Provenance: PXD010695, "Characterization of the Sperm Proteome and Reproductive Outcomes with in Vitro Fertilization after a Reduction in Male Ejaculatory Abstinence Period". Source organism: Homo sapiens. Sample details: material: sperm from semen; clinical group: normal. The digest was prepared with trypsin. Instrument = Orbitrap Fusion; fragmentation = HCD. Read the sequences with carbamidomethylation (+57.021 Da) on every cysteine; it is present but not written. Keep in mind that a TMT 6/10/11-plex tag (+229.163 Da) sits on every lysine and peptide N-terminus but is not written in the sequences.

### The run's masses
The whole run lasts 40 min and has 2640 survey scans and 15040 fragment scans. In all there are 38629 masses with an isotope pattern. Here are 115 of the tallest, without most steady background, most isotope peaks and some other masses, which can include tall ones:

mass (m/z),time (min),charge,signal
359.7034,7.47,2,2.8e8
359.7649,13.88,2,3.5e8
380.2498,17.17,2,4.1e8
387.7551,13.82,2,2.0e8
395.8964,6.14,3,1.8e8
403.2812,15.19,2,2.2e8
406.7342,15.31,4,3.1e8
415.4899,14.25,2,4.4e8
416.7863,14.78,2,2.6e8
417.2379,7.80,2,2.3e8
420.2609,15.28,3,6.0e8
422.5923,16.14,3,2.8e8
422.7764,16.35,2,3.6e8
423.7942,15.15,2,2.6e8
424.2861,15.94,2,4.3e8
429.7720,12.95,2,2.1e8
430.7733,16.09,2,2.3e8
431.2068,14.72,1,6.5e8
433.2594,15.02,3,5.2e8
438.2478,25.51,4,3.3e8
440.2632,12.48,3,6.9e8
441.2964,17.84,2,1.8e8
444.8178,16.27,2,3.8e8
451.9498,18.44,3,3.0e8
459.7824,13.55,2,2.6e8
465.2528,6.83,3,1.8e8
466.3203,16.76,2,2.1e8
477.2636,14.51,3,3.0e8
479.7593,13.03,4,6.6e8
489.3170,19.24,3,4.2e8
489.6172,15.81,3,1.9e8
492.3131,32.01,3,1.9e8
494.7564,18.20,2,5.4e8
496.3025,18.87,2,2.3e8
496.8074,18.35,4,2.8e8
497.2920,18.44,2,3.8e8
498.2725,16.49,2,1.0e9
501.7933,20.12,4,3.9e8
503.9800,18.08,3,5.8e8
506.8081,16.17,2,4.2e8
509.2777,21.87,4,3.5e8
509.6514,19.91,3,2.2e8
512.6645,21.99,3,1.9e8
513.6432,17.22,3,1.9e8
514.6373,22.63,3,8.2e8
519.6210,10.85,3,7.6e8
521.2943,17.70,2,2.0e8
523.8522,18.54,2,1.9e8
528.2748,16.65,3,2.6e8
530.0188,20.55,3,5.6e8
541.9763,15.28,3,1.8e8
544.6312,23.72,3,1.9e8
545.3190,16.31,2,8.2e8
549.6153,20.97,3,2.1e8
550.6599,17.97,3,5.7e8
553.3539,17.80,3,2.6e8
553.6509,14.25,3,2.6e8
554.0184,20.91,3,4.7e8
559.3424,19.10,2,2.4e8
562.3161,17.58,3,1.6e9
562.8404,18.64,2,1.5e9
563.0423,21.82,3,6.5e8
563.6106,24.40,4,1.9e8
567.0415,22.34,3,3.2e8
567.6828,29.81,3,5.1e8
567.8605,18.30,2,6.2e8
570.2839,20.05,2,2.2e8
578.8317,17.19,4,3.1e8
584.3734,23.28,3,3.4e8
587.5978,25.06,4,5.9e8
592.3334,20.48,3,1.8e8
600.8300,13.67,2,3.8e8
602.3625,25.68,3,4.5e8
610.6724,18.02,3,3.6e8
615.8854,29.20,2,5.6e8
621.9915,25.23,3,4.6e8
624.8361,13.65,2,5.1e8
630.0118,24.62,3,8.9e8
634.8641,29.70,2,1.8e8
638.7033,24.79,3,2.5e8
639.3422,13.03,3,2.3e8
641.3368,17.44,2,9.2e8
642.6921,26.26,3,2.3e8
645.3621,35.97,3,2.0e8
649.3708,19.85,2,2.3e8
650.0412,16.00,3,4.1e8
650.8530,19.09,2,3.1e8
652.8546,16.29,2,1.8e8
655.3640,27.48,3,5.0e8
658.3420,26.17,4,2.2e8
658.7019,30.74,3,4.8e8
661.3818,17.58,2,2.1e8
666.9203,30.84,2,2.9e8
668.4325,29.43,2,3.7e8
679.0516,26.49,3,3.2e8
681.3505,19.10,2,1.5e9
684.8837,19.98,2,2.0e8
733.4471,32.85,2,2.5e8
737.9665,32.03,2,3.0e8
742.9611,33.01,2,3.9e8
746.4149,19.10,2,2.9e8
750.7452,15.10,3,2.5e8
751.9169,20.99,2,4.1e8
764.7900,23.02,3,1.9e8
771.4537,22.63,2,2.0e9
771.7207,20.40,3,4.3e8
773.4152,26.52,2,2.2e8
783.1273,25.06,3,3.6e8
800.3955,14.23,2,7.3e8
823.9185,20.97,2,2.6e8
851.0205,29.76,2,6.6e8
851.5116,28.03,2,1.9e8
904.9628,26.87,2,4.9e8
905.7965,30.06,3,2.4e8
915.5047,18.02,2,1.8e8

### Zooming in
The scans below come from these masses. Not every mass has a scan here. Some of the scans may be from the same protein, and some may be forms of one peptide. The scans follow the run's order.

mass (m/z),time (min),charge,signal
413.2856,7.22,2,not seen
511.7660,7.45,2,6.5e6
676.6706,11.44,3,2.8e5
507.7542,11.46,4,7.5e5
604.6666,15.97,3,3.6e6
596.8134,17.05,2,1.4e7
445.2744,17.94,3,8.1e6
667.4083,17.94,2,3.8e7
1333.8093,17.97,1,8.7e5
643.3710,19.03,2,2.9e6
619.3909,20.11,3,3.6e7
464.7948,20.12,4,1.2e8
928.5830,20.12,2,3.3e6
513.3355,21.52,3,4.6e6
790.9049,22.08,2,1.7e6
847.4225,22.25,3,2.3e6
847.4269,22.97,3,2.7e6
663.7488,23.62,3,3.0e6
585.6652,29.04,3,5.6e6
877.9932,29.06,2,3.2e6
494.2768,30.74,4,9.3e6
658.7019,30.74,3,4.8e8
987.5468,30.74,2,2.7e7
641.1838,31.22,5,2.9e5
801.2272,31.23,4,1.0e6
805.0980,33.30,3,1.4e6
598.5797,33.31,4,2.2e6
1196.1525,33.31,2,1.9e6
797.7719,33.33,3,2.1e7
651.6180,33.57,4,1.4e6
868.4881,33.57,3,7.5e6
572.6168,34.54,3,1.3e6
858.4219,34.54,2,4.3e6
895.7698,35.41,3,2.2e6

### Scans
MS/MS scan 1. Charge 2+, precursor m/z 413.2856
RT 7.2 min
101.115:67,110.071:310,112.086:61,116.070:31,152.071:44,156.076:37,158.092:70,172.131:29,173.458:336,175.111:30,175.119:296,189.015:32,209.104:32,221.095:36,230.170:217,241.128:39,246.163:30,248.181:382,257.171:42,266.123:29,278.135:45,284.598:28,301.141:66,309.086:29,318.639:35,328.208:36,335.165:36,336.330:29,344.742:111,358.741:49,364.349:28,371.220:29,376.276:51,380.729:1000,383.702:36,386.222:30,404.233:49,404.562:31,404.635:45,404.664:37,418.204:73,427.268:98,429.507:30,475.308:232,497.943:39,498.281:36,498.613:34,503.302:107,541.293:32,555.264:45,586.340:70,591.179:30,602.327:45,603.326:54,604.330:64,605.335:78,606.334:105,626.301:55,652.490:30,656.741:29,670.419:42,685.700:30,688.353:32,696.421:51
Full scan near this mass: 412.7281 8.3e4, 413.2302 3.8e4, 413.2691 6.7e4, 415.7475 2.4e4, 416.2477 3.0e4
Best hit: no confident match

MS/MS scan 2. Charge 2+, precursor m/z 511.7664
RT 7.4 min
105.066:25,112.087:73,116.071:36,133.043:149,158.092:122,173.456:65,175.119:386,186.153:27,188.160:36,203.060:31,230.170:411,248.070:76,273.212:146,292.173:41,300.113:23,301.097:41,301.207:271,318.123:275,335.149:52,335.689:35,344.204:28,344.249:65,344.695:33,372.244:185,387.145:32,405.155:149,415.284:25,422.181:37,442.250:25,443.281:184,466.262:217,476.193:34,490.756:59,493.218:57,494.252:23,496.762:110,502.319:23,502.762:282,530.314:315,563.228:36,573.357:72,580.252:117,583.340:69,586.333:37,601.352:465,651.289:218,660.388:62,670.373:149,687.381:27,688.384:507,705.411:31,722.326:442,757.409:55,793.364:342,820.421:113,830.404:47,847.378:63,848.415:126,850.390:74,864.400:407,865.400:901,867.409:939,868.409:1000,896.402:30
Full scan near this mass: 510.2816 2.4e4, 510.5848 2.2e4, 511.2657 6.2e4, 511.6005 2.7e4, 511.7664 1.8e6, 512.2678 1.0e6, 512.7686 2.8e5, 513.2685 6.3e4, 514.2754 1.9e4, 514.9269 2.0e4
Best hit: AAASASCR 0.99
From: Ethanolamine kinase 2 (ETNK2, Q9NVF9)
Explained peaks:
* 175.119 = y(1) +R
* 335.149 = y(2) +C
* 422.181 = y(3) +S
* 493.218 = y(4) +A
* 580.252 = y(5) +S
* 651.289 = y(6) +A
* 722.326 = y(7) +A
* 301.207 = b(1) +A
* 372.244 = b(2) +A
* 443.281 = b(3) +A
* 530.314 = b(4) +S
* 601.352 = b(5) +A
* 688.384 = b(6) +S
* 848.415 = b(7) +C
* 158.092 = y(1)-NH3
* 318.123 = y(2)-NH3
* 405.155 = y(3)-NH3
* 476.193 = y(4)-NH3
* 563.228 = y(5)-NH3
* 583.340 = b(5)-H2O
* 670.373 = b(6)-H2O
* 830.404 = b(7)-H2O
* 273.212 = a(1)
* 344.249 = a(2)
* 415.284 = a(3)
* 502.319 = a(4)
* 573.357 = a(5)
* 660.388 = a(6)
* 820.421 = a(7)
* 502.762 = p-H2O^2+
* 248.070 = SC internal
* 112.087 = immonium R-NH3
* 133.043 = immonium C(cam)
* 230.170 = tag ion

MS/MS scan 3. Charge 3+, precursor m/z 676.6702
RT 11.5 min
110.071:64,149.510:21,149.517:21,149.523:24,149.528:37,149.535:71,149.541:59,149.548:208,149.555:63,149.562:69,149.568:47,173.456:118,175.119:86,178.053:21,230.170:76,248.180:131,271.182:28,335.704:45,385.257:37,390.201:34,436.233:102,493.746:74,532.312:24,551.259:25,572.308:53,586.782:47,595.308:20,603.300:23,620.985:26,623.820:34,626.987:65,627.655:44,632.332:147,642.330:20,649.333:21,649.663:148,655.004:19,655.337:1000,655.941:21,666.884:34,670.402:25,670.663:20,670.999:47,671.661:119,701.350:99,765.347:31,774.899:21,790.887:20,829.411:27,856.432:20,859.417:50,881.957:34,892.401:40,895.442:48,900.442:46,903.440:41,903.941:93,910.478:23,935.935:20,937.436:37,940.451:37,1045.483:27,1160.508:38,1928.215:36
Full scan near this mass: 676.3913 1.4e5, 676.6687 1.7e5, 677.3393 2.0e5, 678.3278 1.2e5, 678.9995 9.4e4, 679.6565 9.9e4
Best hit: CM[+15.9949]IDQAHQEERPIR 0.99
From: Eukaryotic translation initiation factor 3 subunit K (EIF3K, Q9UBQ5)
Explained peaks:
* 175.119 = y(1) +R
* 385.257 = y(3) +PI
* 271.182 = y(4)^2+ +R
* 670.402 = y(5) +E
* 335.704 = y(5)^2+
* 632.332 = y(10)^2+
* 390.201 = b(1) +C
* 765.347 = b(4) +M[+15.9949]ID
* 551.259 = b(7)^2+ +QAH
* 910.478 = y(7)-NH3
* 623.820 = y(10)-NH3^2+
* 701.350 = b(4)-CH4SO
* 829.411 = b(5)-CH4SO
* 900.442 = b(6)-CH4SO
* 655.337 = p-CH4SO^3+
* 670.663 = p-H2O^3+
* 670.999 = p-NH3^3+
* 110.071 = immonium H
* 230.170 = tag ion

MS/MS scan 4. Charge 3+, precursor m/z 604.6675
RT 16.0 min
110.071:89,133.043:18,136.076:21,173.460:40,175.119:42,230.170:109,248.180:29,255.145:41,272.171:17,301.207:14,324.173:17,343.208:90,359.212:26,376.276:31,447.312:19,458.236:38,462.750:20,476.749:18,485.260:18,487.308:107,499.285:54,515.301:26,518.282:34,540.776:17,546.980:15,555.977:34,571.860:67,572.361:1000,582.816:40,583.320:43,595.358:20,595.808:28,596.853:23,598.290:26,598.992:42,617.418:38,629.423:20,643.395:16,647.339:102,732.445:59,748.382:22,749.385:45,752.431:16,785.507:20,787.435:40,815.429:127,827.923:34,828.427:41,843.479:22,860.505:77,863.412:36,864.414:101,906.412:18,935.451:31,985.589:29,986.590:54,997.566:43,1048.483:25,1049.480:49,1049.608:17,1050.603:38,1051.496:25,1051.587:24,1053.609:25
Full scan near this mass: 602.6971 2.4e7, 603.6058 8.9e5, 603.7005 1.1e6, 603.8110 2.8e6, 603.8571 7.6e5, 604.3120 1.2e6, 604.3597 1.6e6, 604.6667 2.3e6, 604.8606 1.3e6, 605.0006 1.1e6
Best hit: unidentified

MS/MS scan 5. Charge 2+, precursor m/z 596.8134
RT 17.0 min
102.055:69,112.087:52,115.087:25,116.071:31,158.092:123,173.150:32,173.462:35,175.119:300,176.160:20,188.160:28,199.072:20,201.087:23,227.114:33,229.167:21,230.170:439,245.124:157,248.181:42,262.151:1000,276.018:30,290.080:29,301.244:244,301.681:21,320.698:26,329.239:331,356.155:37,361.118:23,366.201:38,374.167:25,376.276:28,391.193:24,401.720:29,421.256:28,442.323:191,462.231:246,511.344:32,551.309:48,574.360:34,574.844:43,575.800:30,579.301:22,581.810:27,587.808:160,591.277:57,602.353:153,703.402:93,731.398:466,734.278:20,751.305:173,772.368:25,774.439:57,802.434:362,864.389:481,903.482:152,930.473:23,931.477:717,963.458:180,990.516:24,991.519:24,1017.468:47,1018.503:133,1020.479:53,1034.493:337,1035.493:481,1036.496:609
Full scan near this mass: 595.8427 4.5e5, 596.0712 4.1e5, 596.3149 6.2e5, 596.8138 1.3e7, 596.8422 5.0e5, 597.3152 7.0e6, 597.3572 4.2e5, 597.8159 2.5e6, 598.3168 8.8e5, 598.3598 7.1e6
Best hit: VLCEAESR 0.99
From: Protein DDI1 homolog 1 (DDI1, Q8WTU0)
Explained peaks:
* 175.119 = y(1) +R
* 262.151 = y(2) +S
* 391.193 = y(3) +E
* 462.231 = y(4) +A
* 591.277 = y(5) +E
* 751.305 = y(6) +C
* 864.389 = y(7) +L
* 329.239 = b(1) +V
* 442.323 = b(2) +L
* 602.353 = b(3) +C
* 731.398 = b(4) +E
* 802.434 = b(5) +A
* 931.477 = b(6) +E
* 1018.503 = b(7) +S
* 158.092 = y(1)-NH3
* 245.124 = y(2)-NH3
* 374.167 = y(3)-NH3
* 734.278 = y(6)-NH3
* 301.244 = a(1)
* 574.360 = a(3)
* 703.402 = a(4)
* 774.439 = a(5)
* 903.482 = a(6)
* 990.516 = a(7)
* 587.808 = p-H2O^2+
* 201.087 = EA internal
* 290.080 = CE internal
* 361.118 = CEA internal
* 102.055 = immonium E
* 112.087 = immonium R-NH3
* 230.170 = tag ion
* 991.519 = a(7) iso1

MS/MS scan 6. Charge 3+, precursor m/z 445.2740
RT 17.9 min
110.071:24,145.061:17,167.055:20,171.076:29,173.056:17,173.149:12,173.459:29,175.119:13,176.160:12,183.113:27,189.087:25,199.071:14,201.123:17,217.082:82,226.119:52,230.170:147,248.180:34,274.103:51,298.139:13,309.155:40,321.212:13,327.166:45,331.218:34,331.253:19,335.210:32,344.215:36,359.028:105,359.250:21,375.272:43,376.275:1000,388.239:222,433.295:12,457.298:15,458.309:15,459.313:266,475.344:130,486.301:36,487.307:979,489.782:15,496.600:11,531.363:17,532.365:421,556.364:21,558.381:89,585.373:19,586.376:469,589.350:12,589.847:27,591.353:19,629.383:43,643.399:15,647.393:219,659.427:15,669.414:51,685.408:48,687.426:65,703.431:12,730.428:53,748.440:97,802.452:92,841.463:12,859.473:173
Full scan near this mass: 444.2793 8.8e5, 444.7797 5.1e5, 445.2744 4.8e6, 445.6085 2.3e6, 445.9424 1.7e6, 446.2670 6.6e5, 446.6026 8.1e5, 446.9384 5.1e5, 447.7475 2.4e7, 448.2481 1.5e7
Best hit: TGVVTDGVK 0.99
From: Electron transfer flavoprotein subunit beta (ETFB, P38117)
Explained peaks:
* 376.275 = y(1) +K
* 475.344 = y(2) +V
* 532.365 = y(3) +G
* 647.393 = y(4) +D
* 748.440 = y(5) +T
* 331.218 = b(1) +T
* 388.239 = b(2) +G
* 487.307 = b(3) +V
* 586.376 = b(4) +V
* 687.426 = b(5) +T
* 802.452 = b(6) +D
* 859.473 = b(7) +G
* 359.250 = y(1)-NH3
* 629.383 = y(4)-H2O
* 730.428 = y(5)-H2O
* 669.414 = b(5)-H2O
* 841.463 = b(7)-H2O
* 459.313 = a(3)
* 558.381 = a(4)
* 659.427 = a(5)
* 145.061 = DG-CO internal
* 173.056 = DG internal
* 183.113 = VT-H2O internal
* 189.087 = TD-CO internal
* 199.071 = TD-H2O internal
* 201.123 = VT internal
* 217.082 = TD internal
* 274.103 = TDG internal
* 230.170 = tag ion

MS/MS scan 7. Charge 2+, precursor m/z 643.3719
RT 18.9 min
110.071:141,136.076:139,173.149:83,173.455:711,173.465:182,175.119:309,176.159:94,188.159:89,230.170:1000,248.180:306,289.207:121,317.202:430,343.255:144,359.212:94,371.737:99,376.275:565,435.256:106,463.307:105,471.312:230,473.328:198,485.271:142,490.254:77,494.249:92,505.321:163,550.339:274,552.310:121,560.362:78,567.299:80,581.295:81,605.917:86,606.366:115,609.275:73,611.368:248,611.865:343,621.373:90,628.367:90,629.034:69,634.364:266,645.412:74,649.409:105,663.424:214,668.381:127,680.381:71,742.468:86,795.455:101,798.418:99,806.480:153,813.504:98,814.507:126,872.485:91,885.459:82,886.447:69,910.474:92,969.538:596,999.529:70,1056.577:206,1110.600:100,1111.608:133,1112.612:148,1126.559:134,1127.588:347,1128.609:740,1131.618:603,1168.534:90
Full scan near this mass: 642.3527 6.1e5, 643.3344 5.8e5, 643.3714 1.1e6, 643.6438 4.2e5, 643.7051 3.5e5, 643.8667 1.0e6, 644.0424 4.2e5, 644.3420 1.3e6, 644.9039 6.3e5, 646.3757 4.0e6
Best hit: SYSITEK 0.99
From: Ribosomal protein S6 kinase delta-1 (RPS6KC1, Q96S38)
Explained peaks:
* 376.275 = y(1) +K
* 505.321 = y(2) +E
* 606.366 = y(3) +T
* 806.480 = y(5) +SI
* 969.538 = y(6) +Y
* 485.271 = y(6)^2+
* 317.202 = b(1) +S
* 567.299 = b(3) +YS
* 680.381 = b(4) +I
* 910.474 = b(6) +TE
* 289.207 = a(1)
* 634.364 = p-H2O^2+
* 136.076 = immonium Y
* 230.170 = tag ion

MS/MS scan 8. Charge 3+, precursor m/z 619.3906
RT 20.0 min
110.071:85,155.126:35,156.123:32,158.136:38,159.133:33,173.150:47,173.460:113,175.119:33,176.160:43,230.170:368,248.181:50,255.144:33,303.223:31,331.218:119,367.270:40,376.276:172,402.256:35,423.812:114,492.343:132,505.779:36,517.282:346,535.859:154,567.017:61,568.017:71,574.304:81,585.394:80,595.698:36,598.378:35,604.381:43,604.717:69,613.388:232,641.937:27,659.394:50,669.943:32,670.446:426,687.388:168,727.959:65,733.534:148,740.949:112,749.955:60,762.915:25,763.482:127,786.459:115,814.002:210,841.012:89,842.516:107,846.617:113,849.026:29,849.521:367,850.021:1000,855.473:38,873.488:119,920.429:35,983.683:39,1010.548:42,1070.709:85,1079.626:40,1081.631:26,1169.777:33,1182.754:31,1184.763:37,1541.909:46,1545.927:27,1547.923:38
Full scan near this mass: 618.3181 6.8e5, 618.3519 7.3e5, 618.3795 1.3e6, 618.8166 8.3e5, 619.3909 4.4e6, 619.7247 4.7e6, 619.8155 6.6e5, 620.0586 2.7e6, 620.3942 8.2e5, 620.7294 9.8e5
Best hit: TADGIVSHLKK 0.99
From: Protein disulfide-isomerase A3 (PDIA3, P30101)
Explained peaks:
* 376.276 = y(1) +K
* 733.534 = y(2) +K
* 367.270 = y(2)^2+
* 846.617 = y(3) +L
* 423.812 = y(3)^2+
* 983.683 = y(4) +H
* 492.343 = y(4)^2+
* 1070.709 = y(5) +S
* 535.859 = y(5)^2+
* 1169.777 = y(6) +V
* 585.394 = y(6)^2+
* 641.937 = y(7)^2+ +I
* 670.446 = y(8)^2+ +G
* 727.959 = y(9)^2+ +D
* 763.482 = y(10)^2+ +A
* 331.218 = b(1) +T
* 402.256 = b(2) +A
* 517.282 = b(3) +D
* 574.304 = b(4) +G
* 687.388 = b(5) +I
* 786.459 = b(6) +V
* 873.488 = b(7) +S
* 1010.548 = b(8) +H
* 505.779 = b(8)^2+
* 740.949 = b(10)^2+ +LK
* 855.473 = b(7)-H2O
* 303.223 = a(1)
* 659.394 = a(5)
* 613.388 = p-H2O^3+
* 110.071 = immonium H
* 230.170 = tag ion

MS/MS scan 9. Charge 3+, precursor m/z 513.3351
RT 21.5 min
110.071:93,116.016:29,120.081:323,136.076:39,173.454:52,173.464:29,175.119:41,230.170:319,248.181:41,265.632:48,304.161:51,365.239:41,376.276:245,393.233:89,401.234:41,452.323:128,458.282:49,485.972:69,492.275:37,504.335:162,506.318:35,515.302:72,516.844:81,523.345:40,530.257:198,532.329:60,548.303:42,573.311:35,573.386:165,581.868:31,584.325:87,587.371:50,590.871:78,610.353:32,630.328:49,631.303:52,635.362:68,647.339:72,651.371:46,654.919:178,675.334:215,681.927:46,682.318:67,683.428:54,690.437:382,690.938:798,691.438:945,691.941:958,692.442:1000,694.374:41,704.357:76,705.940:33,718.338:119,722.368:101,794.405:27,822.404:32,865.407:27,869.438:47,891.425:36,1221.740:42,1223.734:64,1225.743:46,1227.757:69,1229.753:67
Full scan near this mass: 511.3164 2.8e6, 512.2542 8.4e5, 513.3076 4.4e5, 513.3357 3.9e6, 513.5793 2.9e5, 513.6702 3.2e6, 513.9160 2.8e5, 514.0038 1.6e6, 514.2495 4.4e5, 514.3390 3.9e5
Best hit: YIEGLKK 0.90
From: Cation channel sperm-associated auxiliary subunit zeta (CATSPERZ, Q9NTU4)
Explained peaks:
* 376.276 = y(1) +K
* 452.323 = y(4)^2+ +GLK
* 516.844 = y(5)^2+ +E
* 573.386 = y(6)^2+ +I
* 393.233 = b(1) +Y
* 506.318 = b(2) +I
* 635.362 = b(3) +E
* 581.868 = b(6)^2+ +GLK
* 365.239 = a(1)
* 136.076 = immonium Y
* 230.170 = tag ion
Probably co-isolated: LDGCFSTPEER [z=3] - y(1) 175.119, y(2) 304.161, b(2) 458.282, b(3) 515.302, y(4) 530.257, y(5) 631.303, b(4) 675.334, y(6) 718.338, b(5) 822.404, y(7) 865.407

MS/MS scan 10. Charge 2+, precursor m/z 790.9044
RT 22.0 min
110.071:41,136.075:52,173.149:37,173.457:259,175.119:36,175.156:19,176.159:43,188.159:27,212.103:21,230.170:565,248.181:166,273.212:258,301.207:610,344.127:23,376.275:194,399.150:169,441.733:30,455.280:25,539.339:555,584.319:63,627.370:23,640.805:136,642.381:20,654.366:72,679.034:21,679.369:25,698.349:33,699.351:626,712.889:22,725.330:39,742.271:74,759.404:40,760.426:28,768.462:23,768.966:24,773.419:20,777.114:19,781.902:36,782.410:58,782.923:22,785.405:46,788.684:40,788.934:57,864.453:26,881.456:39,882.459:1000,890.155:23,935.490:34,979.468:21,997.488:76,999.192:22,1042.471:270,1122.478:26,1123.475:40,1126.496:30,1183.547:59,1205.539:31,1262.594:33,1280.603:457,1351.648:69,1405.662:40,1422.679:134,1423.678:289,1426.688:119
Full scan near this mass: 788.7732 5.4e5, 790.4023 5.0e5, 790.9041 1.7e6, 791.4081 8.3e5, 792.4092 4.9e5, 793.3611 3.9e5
Best hit: APGEDPMDYK 0.99
From: RAC-beta serine/threonine-protein kinase (AKT2, P31751)
Explained peaks:
* 376.275 = y(1) +K
* 539.339 = y(2) +Y
* 654.366 = y(3) +D
* 785.405 = y(4) +M
* 882.459 = y(5) +P
* 441.733 = y(5)^2+
* 997.488 = y(6) +D
* 1183.547 = y(8) +GE
* 1280.603 = y(9) +P
* 640.805 = y(9)^2+
* 301.207 = b(1) +A
* 455.280 = b(3) +PG
* 584.319 = b(4) +E
* 699.351 = b(5) +D
* 1042.471 = b(8) +PMD
* 1205.539 = b(9) +Y
* 864.453 = y(5)-H2O
* 979.468 = y(6)-H2O
* 1262.594 = y(9)-H2O
* 273.212 = a(1)
* 781.902 = p-H2O^2+
* 344.127 = DPM internal
* 399.150 = PGED internal
* 136.075 = immonium Y
* 230.170 = tag ion
* 782.410 = p-H2O^2+ iso1

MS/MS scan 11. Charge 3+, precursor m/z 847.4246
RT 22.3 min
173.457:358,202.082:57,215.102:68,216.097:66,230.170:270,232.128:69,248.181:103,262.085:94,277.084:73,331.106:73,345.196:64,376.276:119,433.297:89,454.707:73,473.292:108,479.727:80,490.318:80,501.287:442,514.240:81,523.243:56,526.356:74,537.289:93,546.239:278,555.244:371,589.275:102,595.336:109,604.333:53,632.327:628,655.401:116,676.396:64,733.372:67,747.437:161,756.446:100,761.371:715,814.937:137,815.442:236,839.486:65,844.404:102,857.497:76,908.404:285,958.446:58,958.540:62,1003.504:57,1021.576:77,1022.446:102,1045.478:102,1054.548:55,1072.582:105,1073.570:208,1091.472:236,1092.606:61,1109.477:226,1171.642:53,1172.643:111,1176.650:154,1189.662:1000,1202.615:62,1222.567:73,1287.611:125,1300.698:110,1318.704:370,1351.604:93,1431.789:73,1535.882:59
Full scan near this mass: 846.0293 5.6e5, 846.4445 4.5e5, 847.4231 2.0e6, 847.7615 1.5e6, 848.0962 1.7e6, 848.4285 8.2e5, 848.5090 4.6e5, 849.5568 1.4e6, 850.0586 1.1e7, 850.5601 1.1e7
Best hit: DGVMEM[+15.9949]NSIEPAKETTTNV 0.99
From: Solute carrier family 2, facilitated glucose transporter member 3 (SLC2A3, P11169)
Explained peaks:
* 232.128 = y(2) +NV
* 1021.576 = y(7)
* 1092.606 = y(8) +A
* 1189.662 = y(9) +P
* 595.336 = y(9)^2+
* 1318.704 = y(10) +E
* 1431.789 = y(11) +I
* 345.196 = b(1) +D
* 501.287 = b(3) +GV
* 632.327 = b(4) +M
* 761.371 = b(5) +E
* 908.404 = b(6) +M[+15.9949]
* 1022.446 = b(7) +N
* 1109.477 = b(8) +S
* 1222.567 = b(9) +I
* 1351.604 = b(10) +E
* 1003.504 = b(14)^2+
* 215.102 = y(2)-NH3
* 1171.642 = y(9)-H2O
* 1172.643 = y(9)-NH3
* 1300.698 = y(10)-H2O
* 844.404 = b(6)-CH4SO
* 958.446 = b(7)-CH4SO
* 1045.478 = b(8)-CH4SO
* 1091.472 = b(8)-H2O
* 1287.611 = b(10)-CH4SO
* 473.292 = a(3)
* 604.333 = a(4)
* 733.372 = a(5)
* 202.082 = NS internal
* 216.097 = TN internal
* 262.085 = M[+15.9949]N internal
* 277.084 = EM[+15.9949] internal
* 526.356 = PAK internal
* 655.401 = EPAK internal
* 756.446 = PAKET internal
* 857.497 = PAKETT internal
* 230.170 = tag ion

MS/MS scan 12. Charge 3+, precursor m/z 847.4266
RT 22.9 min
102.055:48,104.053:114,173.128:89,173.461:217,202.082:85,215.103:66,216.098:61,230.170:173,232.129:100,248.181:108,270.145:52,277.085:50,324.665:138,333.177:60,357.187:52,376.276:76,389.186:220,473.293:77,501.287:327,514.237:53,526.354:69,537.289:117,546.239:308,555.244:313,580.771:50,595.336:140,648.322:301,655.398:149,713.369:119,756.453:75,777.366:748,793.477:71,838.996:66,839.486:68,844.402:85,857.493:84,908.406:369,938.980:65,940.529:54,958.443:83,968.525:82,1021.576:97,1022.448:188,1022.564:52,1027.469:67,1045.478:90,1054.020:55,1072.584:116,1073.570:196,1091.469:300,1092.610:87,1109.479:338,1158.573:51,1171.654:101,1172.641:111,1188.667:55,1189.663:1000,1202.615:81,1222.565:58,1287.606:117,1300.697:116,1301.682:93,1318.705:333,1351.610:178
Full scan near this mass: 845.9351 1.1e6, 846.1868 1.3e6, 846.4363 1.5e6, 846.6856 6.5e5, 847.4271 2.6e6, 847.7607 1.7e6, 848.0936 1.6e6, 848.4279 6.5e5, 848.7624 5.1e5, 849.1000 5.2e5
Same precursor as scan 11. A modification may sit on another residue here, which would move the fragments between the two sites. Shared peaks include that scan's b(9), b(10), y(2), y(7), y(8), y(9), y(9)^2+ and y(10).
Best hit: DGVM[+15.9949]EMNSIEPAKETTTNV 0.99
From: Solute carrier family 2, facilitated glucose transporter member 3 (SLC2A3, P11169)
Explained peaks:
* 232.129 = y(2) +NV
* 333.177 = y(3) +T
* 1021.576 = y(7)
* 1092.610 = y(8) +A
* 1189.663 = y(9) +P
* 595.336 = y(9)^2+
* 1318.705 = y(10) +E
* 501.287 = b(3) +DGV
* 648.322 = b(4) +M[+15.9949]
* 777.366 = b(5) +E
* 908.406 = b(6) +M
* 1022.448 = b(7) +N
* 1109.479 = b(8) +S
* 1222.565 = b(9) +I
* 1351.610 = b(10) +E
* 938.980 = b(13)^2+ +PAK
* 1054.020 = b(15)^2+ +ET
* 215.103 = y(2)-NH3
* 1171.654 = y(9)-H2O
* 1172.641 = y(9)-NH3
* 1300.697 = y(10)-H2O
* 1301.682 = y(10)-NH3
* 713.369 = b(5)-CH4SO
* 844.402 = b(6)-CH4SO
* 1045.478 = b(8)-CH4SO
* 1091.469 = b(8)-H2O
* 1158.573 = b(9)-CH4SO
* 1287.606 = b(10)-CH4SO
* 473.293 = a(3)
* 202.082 = NS internal
* 216.098 = TN internal
* 277.085 = M[+15.9949]E internal
* 526.354 = PAK internal
* 655.398 = EPAK internal
* 857.493 = PAKETT internal
* 102.055 = immonium E
* 104.053 = immonium M
* 230.170 = tag ion

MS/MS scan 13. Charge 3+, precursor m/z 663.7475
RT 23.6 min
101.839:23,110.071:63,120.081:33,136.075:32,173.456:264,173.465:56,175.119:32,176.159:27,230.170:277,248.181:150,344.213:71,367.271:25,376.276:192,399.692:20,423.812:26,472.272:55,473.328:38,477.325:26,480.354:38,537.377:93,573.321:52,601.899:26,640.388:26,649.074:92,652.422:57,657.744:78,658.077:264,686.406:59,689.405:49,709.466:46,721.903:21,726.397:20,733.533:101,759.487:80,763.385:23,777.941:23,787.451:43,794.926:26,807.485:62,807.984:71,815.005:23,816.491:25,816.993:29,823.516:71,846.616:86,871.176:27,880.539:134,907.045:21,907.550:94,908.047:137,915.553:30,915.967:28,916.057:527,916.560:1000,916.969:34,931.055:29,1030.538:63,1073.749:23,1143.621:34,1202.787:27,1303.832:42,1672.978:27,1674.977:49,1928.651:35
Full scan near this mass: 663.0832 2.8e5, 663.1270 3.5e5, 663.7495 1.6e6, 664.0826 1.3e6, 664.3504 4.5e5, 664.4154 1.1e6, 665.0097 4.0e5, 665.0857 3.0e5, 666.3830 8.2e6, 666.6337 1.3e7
Best hit: NQTLTENLLKK 0.99
From: Early endosome antigen 1 (EEA1, Q15075)
Explained peaks:
* 376.276 = y(1) +K
* 733.533 = y(2) +K
* 367.271 = y(2)^2+
* 846.616 = y(3) +L
* 423.812 = y(3)^2+
* 480.354 = y(4)^2+ +L
* 1073.749 = y(5) +N
* 537.377 = y(5)^2+
* 1202.787 = y(6) +E
* 601.899 = y(6)^2+
* 1303.832 = y(7) +T
* 652.422 = y(7)^2+
* 759.487 = y(9)^2+ +TL
* 823.516 = y(10)^2+ +Q
* 344.213 = b(1) +N
* 472.272 = b(2) +Q
* 573.321 = b(3) +T
* 686.406 = b(4) +L
* 787.451 = b(5) +T
* 1030.538 = b(7) +EN
* 1143.621 = b(8) +L
* 807.485 = b(10)^2+ +LK
* 815.005 = y(10)-NH3^2+
* 657.744 = p-H2O^3+
* 658.077 = p-NH3^3+
* 230.170 = tag ion
* 807.984 = b(10)^2+ iso1

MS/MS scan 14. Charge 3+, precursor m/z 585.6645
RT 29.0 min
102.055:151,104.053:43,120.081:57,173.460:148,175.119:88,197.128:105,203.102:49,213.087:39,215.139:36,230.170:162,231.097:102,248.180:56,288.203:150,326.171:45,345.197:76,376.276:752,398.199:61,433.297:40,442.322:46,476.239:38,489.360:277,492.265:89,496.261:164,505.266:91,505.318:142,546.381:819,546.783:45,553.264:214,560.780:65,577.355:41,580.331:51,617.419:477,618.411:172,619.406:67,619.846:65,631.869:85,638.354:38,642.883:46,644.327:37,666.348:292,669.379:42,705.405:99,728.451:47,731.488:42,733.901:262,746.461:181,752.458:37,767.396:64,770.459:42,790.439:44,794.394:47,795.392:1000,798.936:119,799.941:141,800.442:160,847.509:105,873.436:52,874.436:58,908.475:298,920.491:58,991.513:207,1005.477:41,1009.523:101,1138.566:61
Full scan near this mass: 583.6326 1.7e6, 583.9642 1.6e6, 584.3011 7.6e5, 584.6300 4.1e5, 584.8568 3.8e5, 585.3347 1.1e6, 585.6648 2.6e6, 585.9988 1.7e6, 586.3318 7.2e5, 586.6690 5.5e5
Best hit: YCLELTEAGLK 0.99
From: GSK3B-interacting protein (GSKIP, Q9P0R6)
Explained peaks:
* 376.276 = y(1) +K
* 489.360 = y(2) +L
* 546.381 = y(3) +G
* 617.419 = y(4) +A
* 746.461 = y(5) +E
* 847.509 = y(6) +T
* 553.264 = b(2) +YC
* 666.348 = b(3) +L
* 795.392 = b(4) +E
* 908.475 = b(5) +L
* 1009.523 = b(6) +T
* 1138.566 = b(7) +E
* 728.451 = y(5)-H2O
* 991.513 = b(6)-H2O
* 638.354 = a(3)
* 767.396 = a(4)
* 197.128 = LT-H2O internal
* 203.102 = TE-CO internal
* 213.087 = TE-H2O internal
* 215.139 = LT internal
* 231.097 = TE internal
* 102.055 = immonium E
* 230.170 = tag ion

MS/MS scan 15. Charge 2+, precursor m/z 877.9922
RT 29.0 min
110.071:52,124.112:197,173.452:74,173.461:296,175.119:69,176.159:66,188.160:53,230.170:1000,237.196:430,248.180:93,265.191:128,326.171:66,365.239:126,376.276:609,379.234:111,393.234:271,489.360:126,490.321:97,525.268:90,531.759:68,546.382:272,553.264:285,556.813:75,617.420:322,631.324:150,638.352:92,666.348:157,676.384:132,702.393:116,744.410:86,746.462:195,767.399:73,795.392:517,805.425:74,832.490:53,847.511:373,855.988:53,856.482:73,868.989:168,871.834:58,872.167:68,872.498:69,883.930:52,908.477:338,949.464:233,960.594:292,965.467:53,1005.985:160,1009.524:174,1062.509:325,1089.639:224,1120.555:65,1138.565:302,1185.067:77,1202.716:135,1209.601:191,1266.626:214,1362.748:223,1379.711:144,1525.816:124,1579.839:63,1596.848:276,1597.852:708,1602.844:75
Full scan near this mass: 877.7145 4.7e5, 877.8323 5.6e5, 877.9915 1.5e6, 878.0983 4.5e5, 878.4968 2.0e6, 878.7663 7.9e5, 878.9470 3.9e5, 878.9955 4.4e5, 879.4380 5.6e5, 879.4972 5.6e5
The same neutral mass as scan 14, at another charge and at about the same time. Shared peaks include scan 14's b(6), b(7), y(1), y(2), y(3), y(4), y(5) and y(6).
Best hit: YCLELTEAGLK 0.99
From: GSK3B-interacting protein (GSKIP, Q9P0R6)
Explained peaks:
* 376.276 = y(1) +K
* 489.360 = y(2) +L
* 546.382 = y(3) +G
* 617.420 = y(4) +A
* 746.462 = y(5) +E
* 847.511 = y(6) +T
* 960.594 = y(7) +L
* 1089.639 = y(8) +E
* 1202.716 = y(9) +L
* 1362.748 = y(10) +C
* 393.234 = b(1) +Y
* 553.264 = b(2) +C
* 666.348 = b(3) +L
* 795.392 = b(4) +E
* 908.477 = b(5) +L
* 1009.524 = b(6) +T
* 1138.565 = b(7) +E
* 1209.601 = b(8) +A
* 1266.626 = b(9) +G
* 1379.711 = b(10) +L
* 1120.555 = b(7)-H2O
* 365.239 = a(1)
* 525.268 = a(2)
* 638.352 = a(3)
* 767.399 = a(4)
* 868.989 = p-H2O^2+
* 230.170 = tag ion

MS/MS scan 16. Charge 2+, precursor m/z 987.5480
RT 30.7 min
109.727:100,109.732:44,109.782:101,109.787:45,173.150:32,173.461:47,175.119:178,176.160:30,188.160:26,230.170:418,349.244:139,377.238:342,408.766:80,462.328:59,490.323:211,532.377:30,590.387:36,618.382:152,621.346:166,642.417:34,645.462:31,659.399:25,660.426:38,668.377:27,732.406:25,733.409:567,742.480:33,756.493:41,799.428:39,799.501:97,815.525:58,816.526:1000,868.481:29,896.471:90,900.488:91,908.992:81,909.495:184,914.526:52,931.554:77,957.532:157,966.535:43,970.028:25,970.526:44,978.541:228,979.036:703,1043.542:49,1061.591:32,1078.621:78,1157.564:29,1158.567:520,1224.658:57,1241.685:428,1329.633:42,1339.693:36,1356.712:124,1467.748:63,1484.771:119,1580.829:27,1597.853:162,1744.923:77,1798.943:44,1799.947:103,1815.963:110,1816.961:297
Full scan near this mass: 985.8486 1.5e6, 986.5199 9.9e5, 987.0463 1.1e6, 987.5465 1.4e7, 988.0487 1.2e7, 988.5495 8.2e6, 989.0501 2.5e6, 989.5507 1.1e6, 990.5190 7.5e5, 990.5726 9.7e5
Best hit: FLQDYFDGNLKR 0.99
From: Protein disulfide-isomerase A3 (PDIA3, P30101)
Explained peaks:
* 175.119 = y(1) +R
* 532.377 = y(2) +K
* 645.462 = y(3) +L
* 816.526 = y(5) +GN
* 931.554 = y(6) +D
* 1078.621 = y(7) +F
* 1241.685 = y(8) +Y
* 621.346 = y(8)^2+
* 1356.712 = y(9) +D
* 1484.771 = y(10) +Q
* 1597.853 = y(11) +L
* 799.428 = y(11)^2+
* 377.238 = b(1) +F
* 490.323 = b(2) +L
* 618.382 = b(3) +Q
* 733.409 = b(4) +D
* 896.471 = b(5) +Y
* 1043.542 = b(6) +F
* 1158.567 = b(7) +D
* 1329.633 = b(9) +GN
* 900.488 = b(11)^2+ +LK
* 742.480 = y(4)-NH3
* 799.501 = y(5)-NH3
* 914.526 = y(6)-NH3
* 1061.591 = y(7)-NH3
* 1224.658 = y(8)-NH3
* 1339.693 = y(9)-NH3
* 1467.748 = y(10)-NH3
* 1580.829 = y(11)-NH3
* 349.244 = a(1)
* 462.328 = a(2)
* 590.387 = a(3)
* 868.481 = a(5)
* 978.541 = p-H2O^2+
* 979.036 = p-NH3^2+
* 642.417 = GNLK internal
* 230.170 = tag ion

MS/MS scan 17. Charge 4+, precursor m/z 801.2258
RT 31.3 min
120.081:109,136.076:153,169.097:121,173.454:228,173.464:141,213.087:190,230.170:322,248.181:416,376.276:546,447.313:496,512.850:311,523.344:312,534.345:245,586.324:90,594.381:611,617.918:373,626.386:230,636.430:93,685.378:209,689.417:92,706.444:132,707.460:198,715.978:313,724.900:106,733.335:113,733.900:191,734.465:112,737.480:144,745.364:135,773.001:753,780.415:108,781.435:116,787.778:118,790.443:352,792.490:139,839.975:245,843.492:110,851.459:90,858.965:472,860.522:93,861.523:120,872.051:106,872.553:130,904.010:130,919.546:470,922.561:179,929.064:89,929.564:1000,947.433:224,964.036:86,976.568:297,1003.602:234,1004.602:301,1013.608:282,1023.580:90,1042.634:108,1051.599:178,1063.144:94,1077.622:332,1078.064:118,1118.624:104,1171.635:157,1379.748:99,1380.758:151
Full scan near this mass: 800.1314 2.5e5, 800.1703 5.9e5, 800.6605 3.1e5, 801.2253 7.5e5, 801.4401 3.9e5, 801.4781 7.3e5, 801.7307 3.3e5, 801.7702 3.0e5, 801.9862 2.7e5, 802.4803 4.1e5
Best hit: GAPLVKPLPVNPTDPAVTGPDIFAK 0.99
From: Tyrosine-protein phosphatase non-receptor type 23 (PTPN23, Q9H3S7)
Explained peaks:
* 376.276 = y(1) +K
* 447.313 = y(2) +A
* 594.381 = y(3) +F
* 707.460 = y(4) +I
* 919.546 = y(6) +PD
* 976.568 = y(7) +G
* 1077.622 = y(8) +T
* 512.850 = b(6)^2+
* 617.918 = b(8)^2+ +PL
* 715.978 = b(10)^2+ +PV
* 773.001 = b(11)^2+ +N
* 872.051 = b(13)^2+ +PT
* 929.564 = b(14)^2+ +D
* 1013.608 = b(16)^2+ +PA
* 1063.144 = b(17)^2+ +V
* 1004.602 = b(16)-H2O^2+
* 169.097 = AP internal
* 213.087 = DP internal
* 120.081 = immonium F
* 230.170 = tag ion
* 872.553 = b(13)^2+ iso1

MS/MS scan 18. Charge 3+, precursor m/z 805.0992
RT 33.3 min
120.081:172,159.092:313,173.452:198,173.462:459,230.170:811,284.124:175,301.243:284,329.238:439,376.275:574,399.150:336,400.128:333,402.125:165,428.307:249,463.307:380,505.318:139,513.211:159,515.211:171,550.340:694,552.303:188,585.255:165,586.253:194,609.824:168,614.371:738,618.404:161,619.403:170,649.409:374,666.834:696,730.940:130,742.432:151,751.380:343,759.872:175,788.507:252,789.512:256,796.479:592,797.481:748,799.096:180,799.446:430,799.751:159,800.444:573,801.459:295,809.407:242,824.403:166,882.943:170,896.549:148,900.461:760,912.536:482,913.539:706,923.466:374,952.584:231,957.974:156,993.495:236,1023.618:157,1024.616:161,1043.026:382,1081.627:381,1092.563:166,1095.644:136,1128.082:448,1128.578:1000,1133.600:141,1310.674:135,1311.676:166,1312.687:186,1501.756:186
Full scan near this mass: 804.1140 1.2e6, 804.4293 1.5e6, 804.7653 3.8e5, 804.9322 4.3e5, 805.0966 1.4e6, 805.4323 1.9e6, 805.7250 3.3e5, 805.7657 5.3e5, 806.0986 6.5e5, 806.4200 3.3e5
Best hit: not identified

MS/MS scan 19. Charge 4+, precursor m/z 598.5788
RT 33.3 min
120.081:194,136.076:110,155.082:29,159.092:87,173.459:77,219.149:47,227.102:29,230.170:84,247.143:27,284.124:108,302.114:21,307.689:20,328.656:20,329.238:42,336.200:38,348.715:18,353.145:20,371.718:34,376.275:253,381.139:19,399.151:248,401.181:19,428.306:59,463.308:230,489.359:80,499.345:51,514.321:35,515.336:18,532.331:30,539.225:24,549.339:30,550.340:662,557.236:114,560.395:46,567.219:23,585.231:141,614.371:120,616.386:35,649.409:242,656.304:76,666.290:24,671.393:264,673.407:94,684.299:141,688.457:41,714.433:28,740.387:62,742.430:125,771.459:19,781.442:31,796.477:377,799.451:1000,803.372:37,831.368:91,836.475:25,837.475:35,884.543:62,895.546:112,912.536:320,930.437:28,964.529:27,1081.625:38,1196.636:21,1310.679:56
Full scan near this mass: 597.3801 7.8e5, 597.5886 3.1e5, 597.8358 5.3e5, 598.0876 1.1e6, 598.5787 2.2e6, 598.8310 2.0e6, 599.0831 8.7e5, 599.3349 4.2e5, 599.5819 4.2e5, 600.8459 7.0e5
Best hit: VVADGAGLPGEDWVFVSSK 0.99
From: GDP-L-fucose synthase (GFUS, Q13630)
Explained peaks:
* 376.275 = y(1) +K
* 463.308 = y(2) +S
* 550.340 = y(3) +S
* 649.409 = y(4) +V
* 796.477 = y(5) +F
* 895.546 = y(6) +V
* 1081.625 = y(7) +W
* 740.387 = y(11)^2+
* 329.238 = b(1) +V
* 428.306 = b(2) +V
* 499.345 = b(3) +A
* 614.371 = b(4) +D
* 671.393 = b(5) +G
* 742.430 = b(6) +A
* 799.451 = b(7) +G
* 912.536 = b(8) +L
* 1310.679 = b(12)
* 532.331 = y(3)-H2O
* 781.442 = b(7)-H2O
* 714.433 = a(6)
* 771.459 = a(7)
* 884.543 = a(8)
* 155.082 = PG internal
* 219.149 = VF-CO internal
* 247.143 = VF internal
* 284.124 = PGE internal
* 302.114 = DW internal
* 399.151 = PGED internal
* 401.181 = DWV internal
* 585.231 = PGEDW internal
* 684.299 = PGEDWV internal
* 120.081 = immonium F
* 159.092 = immonium W
* 230.170 = tag ion

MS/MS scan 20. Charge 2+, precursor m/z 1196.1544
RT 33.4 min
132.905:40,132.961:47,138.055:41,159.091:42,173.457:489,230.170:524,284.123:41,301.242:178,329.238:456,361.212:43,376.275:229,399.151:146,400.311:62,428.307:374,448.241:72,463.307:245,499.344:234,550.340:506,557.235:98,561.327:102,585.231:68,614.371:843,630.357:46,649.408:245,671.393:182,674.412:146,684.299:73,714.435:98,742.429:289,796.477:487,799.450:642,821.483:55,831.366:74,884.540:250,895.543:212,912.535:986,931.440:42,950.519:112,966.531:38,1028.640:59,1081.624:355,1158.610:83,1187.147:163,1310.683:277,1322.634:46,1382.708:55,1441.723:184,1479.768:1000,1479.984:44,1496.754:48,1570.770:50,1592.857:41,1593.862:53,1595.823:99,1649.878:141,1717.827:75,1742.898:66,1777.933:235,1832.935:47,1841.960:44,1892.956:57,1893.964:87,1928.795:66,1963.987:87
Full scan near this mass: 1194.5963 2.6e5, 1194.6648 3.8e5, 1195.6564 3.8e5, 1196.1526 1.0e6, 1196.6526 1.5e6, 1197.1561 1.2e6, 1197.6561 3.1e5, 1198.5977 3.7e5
The same neutral mass as scan 19, at another charge and at about the same time. The peaks in common include scan 19's b(12), y(1), y(2), y(3), y(4), y(5), y(6) and y(7).
Best hit: VVADGAGLPGEDWVFVSSK 0.99
From: GDP-L-fucose synthase (GFUS, Q13630)
Explained peaks:
* 376.275 = y(1) +K
* 463.307 = y(2) +S
* 550.340 = y(3) +S
* 649.408 = y(4) +V
* 796.477 = y(5) +F
* 895.543 = y(6) +V
* 1081.624 = y(7) +W
* 1382.708 = y(10) +GED
* 1479.768 = y(11) +P
* 1592.857 = y(12) +L
* 1649.878 = y(13) +G
* 1777.933 = y(15) +GA
* 1892.956 = y(16) +D
* 1963.987 = y(17) +A
* 329.238 = b(1) +V
* 428.307 = b(2) +V
* 499.344 = b(3) +A
* 614.371 = b(4) +D
* 671.393 = b(5) +G
* 742.429 = b(6) +A
* 799.450 = b(7) +G
* 912.535 = b(8) +L
* 1310.683 = b(12)
* 1496.754 = b(13) +W
* 1595.823 = b(14) +V
* 1742.898 = b(15) +F
* 1841.960 = b(16) +V
* 301.242 = a(1)
* 400.311 = a(2)
* 714.435 = a(6)
* 884.540 = a(8)
* 1187.147 = p-H2O^2+
* 284.123 = PGE internal
* 399.151 = PGED internal
* 585.231 = PGEDW internal
* 684.299 = PGEDWV internal
* 159.091 = immonium W
* 230.170 = tag ion
* 1593.862 = y(12) iso1
* 1893.964 = y(16) iso1

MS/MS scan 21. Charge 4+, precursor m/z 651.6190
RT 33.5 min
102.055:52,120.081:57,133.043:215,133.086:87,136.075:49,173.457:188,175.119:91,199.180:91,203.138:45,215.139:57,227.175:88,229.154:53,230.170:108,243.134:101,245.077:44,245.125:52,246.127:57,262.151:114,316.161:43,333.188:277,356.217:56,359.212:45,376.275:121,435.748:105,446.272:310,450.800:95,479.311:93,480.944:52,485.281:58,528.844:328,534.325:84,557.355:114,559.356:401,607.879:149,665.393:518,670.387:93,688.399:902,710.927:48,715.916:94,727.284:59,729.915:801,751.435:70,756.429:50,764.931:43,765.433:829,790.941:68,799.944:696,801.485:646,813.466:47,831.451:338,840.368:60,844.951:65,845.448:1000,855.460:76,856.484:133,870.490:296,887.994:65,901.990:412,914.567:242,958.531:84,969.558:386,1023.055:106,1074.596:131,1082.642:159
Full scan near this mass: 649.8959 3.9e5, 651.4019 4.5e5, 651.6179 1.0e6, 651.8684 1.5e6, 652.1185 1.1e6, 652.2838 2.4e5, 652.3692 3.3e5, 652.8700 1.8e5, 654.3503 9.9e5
Best hit: EAIKGVGTDEACLIEILASR 0.99
From: Annexin A11 (ANXA11, P50995)
Explained peaks:
* 175.119 = y(1) +R
* 262.151 = y(2) +S
* 333.188 = y(3) +A
* 446.272 = y(4) +L
* 559.356 = y(5) +I
* 688.399 = y(6) +E
* 801.485 = y(7) +I
* 914.567 = y(8) +L
* 1074.596 = y(9) +C
* 359.212 = b(1) +E
* 450.800 = b(4)^2+ +AIK
* 479.311 = b(5)^2+ +G
* 528.844 = b(6)^2+ +V
* 557.355 = b(7)^2+ +G
* 607.879 = b(8)^2+ +T
* 665.393 = b(9)^2+ +D
* 729.915 = b(10)^2+ +E
* 765.433 = b(11)^2+ +A
* 845.448 = b(12)^2+ +C
* 901.990 = b(13)^2+ +L
* 958.531 = b(14)^2+ +I
* 1023.055 = b(15)^2+ +E
* 245.125 = y(2)-NH3
* 316.161 = y(3)-NH3
* 670.387 = y(6)-H2O
* 756.429 = b(11)-H2O^2+
* 199.180 = LI-CO internal
* 215.139 = IE-CO internal
* 227.175 = LI internal
* 243.134 = IE internal
* 245.077 = DE internal
* 356.217 = LIE internal
* 102.055 = immonium E
* 133.043 = immonium C(cam)
* 230.170 = tag ion

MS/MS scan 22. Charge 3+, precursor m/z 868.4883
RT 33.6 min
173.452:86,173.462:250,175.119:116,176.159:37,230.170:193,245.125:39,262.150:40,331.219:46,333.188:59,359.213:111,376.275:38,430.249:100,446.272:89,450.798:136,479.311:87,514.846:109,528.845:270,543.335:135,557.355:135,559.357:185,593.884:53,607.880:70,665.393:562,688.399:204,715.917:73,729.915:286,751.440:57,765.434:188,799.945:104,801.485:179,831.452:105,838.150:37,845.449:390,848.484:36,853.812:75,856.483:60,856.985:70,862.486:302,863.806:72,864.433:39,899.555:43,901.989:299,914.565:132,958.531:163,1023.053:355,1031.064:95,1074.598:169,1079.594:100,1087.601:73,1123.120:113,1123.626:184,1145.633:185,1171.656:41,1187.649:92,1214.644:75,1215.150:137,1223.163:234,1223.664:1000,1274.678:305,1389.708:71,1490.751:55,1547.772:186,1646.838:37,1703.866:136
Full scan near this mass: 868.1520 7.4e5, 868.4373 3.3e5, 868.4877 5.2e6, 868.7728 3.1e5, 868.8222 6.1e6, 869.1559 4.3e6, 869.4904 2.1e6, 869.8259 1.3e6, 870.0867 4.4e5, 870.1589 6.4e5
Same neutral mass as scan 21, at another charge and at about the same time. Recurring here: that scan's y(2), y(3), y(4), y(5), y(6), y(7), y(8) and y(9).
Best hit: EAIKGVGTDEACLIEILASR 0.99
From: Annexin A11 (ANXA11, P50995)
Explained peaks:
* 175.119 = y(1) +R
* 262.150 = y(2) +S
* 333.188 = y(3) +A
* 446.272 = y(4) +L
* 559.357 = y(5) +I
* 688.399 = y(6) +E
* 801.485 = y(7) +I
* 914.565 = y(8) +L
* 1074.598 = y(9) +C
* 1145.633 = y(10) +A
* 1274.678 = y(11) +E
* 1389.708 = y(12) +D
* 1490.751 = y(13) +T
* 1547.772 = y(14) +G
* 1646.838 = y(15) +V
* 1703.866 = y(16) +G
* 1031.064 = y(17)^2+ +K
* 1087.601 = y(18)^2+ +I
* 1123.120 = y(19)^2+ +A
* 359.213 = b(1) +E
* 430.249 = b(2) +A
* 543.335 = b(3) +I
* 450.798 = b(4)^2+ +K
* 479.311 = b(5)^2+ +G
* 528.845 = b(6)^2+ +V
* 557.355 = b(7)^2+ +G
* 607.880 = b(8)^2+ +T
* 665.393 = b(9)^2+ +D
* 729.915 = b(10)^2+ +E
* 765.434 = b(11)^2+ +A
* 845.449 = b(12)^2+ +C
* 901.989 = b(13)^2+ +L
* 958.531 = b(14)^2+ +I
* 1023.053 = b(15)^2+ +E
* 1079.594 = b(16)^2+ +I
* 1171.656 = b(18)^2+ +LA
* 245.125 = y(2)-NH3
* 331.219 = a(1)
* 862.486 = p-H2O^3+
* 230.170 = tag ion
* 1123.626 = y(19)^2+ iso1

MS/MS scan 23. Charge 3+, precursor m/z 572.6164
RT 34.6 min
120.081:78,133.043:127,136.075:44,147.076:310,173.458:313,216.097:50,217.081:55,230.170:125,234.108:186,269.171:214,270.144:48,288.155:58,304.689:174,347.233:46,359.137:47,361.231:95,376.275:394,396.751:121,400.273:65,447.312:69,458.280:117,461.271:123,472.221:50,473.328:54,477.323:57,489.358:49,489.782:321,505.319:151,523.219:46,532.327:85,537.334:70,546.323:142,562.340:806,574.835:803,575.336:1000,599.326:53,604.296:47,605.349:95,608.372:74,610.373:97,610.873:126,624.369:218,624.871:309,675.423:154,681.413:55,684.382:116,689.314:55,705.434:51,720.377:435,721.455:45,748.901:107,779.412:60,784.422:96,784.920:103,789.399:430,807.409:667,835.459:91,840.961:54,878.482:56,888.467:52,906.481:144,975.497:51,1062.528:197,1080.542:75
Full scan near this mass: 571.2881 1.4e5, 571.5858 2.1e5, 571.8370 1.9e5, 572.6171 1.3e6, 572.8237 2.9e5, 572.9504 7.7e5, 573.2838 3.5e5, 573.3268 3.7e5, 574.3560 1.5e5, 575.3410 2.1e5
Best hit: IDFDSVSSIMASSQ 0.99
From: Eukaryotic translation initiation factor 3 subunit K (EIF3K, Q9UBQ5)
Explained peaks:
* 147.076 = y(1) +Q
* 234.108 = y(2) +S
* 523.219 = y(5) +MAS
* 458.280 = b(2) +ID
* 605.349 = b(3) +F
* 720.377 = b(4) +D
* 807.409 = b(5) +S
* 906.481 = b(6) +V
* 1080.542 = b(8) +SS
* 216.097 = y(2)-H2O
* 217.081 = y(2)-NH3
* 789.399 = b(5)-H2O
* 888.467 = b(6)-H2O
* 975.497 = b(7)-H2O
* 1062.528 = b(8)-H2O
* 779.412 = a(5)
* 878.482 = a(6)
* 270.144 = SSI-H2O internal
* 288.155 = SSI internal
* 120.081 = immonium F
* 230.170 = tag ion

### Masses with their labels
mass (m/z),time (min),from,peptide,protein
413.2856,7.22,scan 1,unknown,-
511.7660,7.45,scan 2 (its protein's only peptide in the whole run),AAASASCR,ETNK2 (rests on one peptide)
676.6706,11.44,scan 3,CM[+15.9949]IDQAHQEERPIR,EIF3K
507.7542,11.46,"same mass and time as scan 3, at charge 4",CM[+15.9949]IDQAHQEERPIR,EIF3K
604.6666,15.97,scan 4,unknown,-
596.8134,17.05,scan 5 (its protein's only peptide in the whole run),VLCEAESR,DDI1 (rests on one peptide)
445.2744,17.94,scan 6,TGVVTDGVK,ETFB
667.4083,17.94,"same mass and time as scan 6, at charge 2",TGVVTDGVK,ETFB
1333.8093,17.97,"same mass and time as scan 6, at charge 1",TGVVTDGVK,ETFB
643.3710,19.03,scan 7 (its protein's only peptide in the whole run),SYSITEK,RPS6KC1 (rests on one peptide)
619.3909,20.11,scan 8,TADGIVSHLKK,PDIA3
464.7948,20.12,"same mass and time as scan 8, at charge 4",TADGIVSHLKK,PDIA3
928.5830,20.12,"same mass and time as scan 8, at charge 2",TADGIVSHLKK,PDIA3
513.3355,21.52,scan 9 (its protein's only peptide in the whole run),YIEGLKK,CATSPERZ (rests on one peptide)
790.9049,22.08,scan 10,APGEDPMDYK,AKT2
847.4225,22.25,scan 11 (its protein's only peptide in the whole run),DGVMEM[+15.9949]NSIEPAKETTTNV,SLC2A3 (rests on one peptide)
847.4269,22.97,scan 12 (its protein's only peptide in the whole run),DGVM[+15.9949]EMNSIEPAKETTTNV,SLC2A3 (rests on one peptide)
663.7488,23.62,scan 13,NQTLTENLLKK,EEA1
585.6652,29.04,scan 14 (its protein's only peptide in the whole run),YCLELTEAGLK,GSKIP (rests on one peptide)
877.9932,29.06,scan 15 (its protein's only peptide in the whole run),YCLELTEAGLK,GSKIP (rests on one peptide)
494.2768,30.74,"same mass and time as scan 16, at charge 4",FLQDYFDGNLKR,PDIA3
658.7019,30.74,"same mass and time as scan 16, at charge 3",FLQDYFDGNLKR,PDIA3
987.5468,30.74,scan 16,FLQDYFDGNLKR,PDIA3
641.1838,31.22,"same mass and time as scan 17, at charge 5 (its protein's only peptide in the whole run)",GAPLVKPLPVNPTDPAVTGPDIFAK,PTPN23 (rests on one peptide)
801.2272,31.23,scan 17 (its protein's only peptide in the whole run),GAPLVKPLPVNPTDPAVTGPDIFAK,PTPN23 (rests on one peptide)
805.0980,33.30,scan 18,unknown,-
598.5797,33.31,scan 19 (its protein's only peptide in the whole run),VVADGAGLPGEDWVFVSSK,GFUS (rests on one peptide)
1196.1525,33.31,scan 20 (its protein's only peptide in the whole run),VVADGAGLPGEDWVFVSSK,GFUS (rests on one peptide)
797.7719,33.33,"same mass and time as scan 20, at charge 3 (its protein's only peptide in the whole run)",VVADGAGLPGEDWVFVSSK,GFUS (rests on one peptide)
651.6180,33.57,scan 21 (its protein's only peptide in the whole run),EAIKGVGTDEACLIEILASR,ANXA11 (rests on one peptide)
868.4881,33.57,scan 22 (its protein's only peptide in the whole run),EAIKGVGTDEACLIEILASR,ANXA11 (rests on one peptide)
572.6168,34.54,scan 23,IDFDSVSSIMASSQ,EIF3K
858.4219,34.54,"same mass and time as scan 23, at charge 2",IDFDSVSSIMASSQ,EIF3K
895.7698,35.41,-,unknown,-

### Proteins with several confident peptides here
- Scans 3 and 23: 2 peptides of Eukaryotic translation initiation factor 3 subunit K (EIF3K, Q9UBQ5). These scans cover residues 87-100 and 205-218 of its 218 residues.
- Scans 8 and 16: 2 peptides of Protein disulfide-isomerase A3 (PDIA3, P30101). These scans cover residues 120-130 and 352-363 of its 505 residues.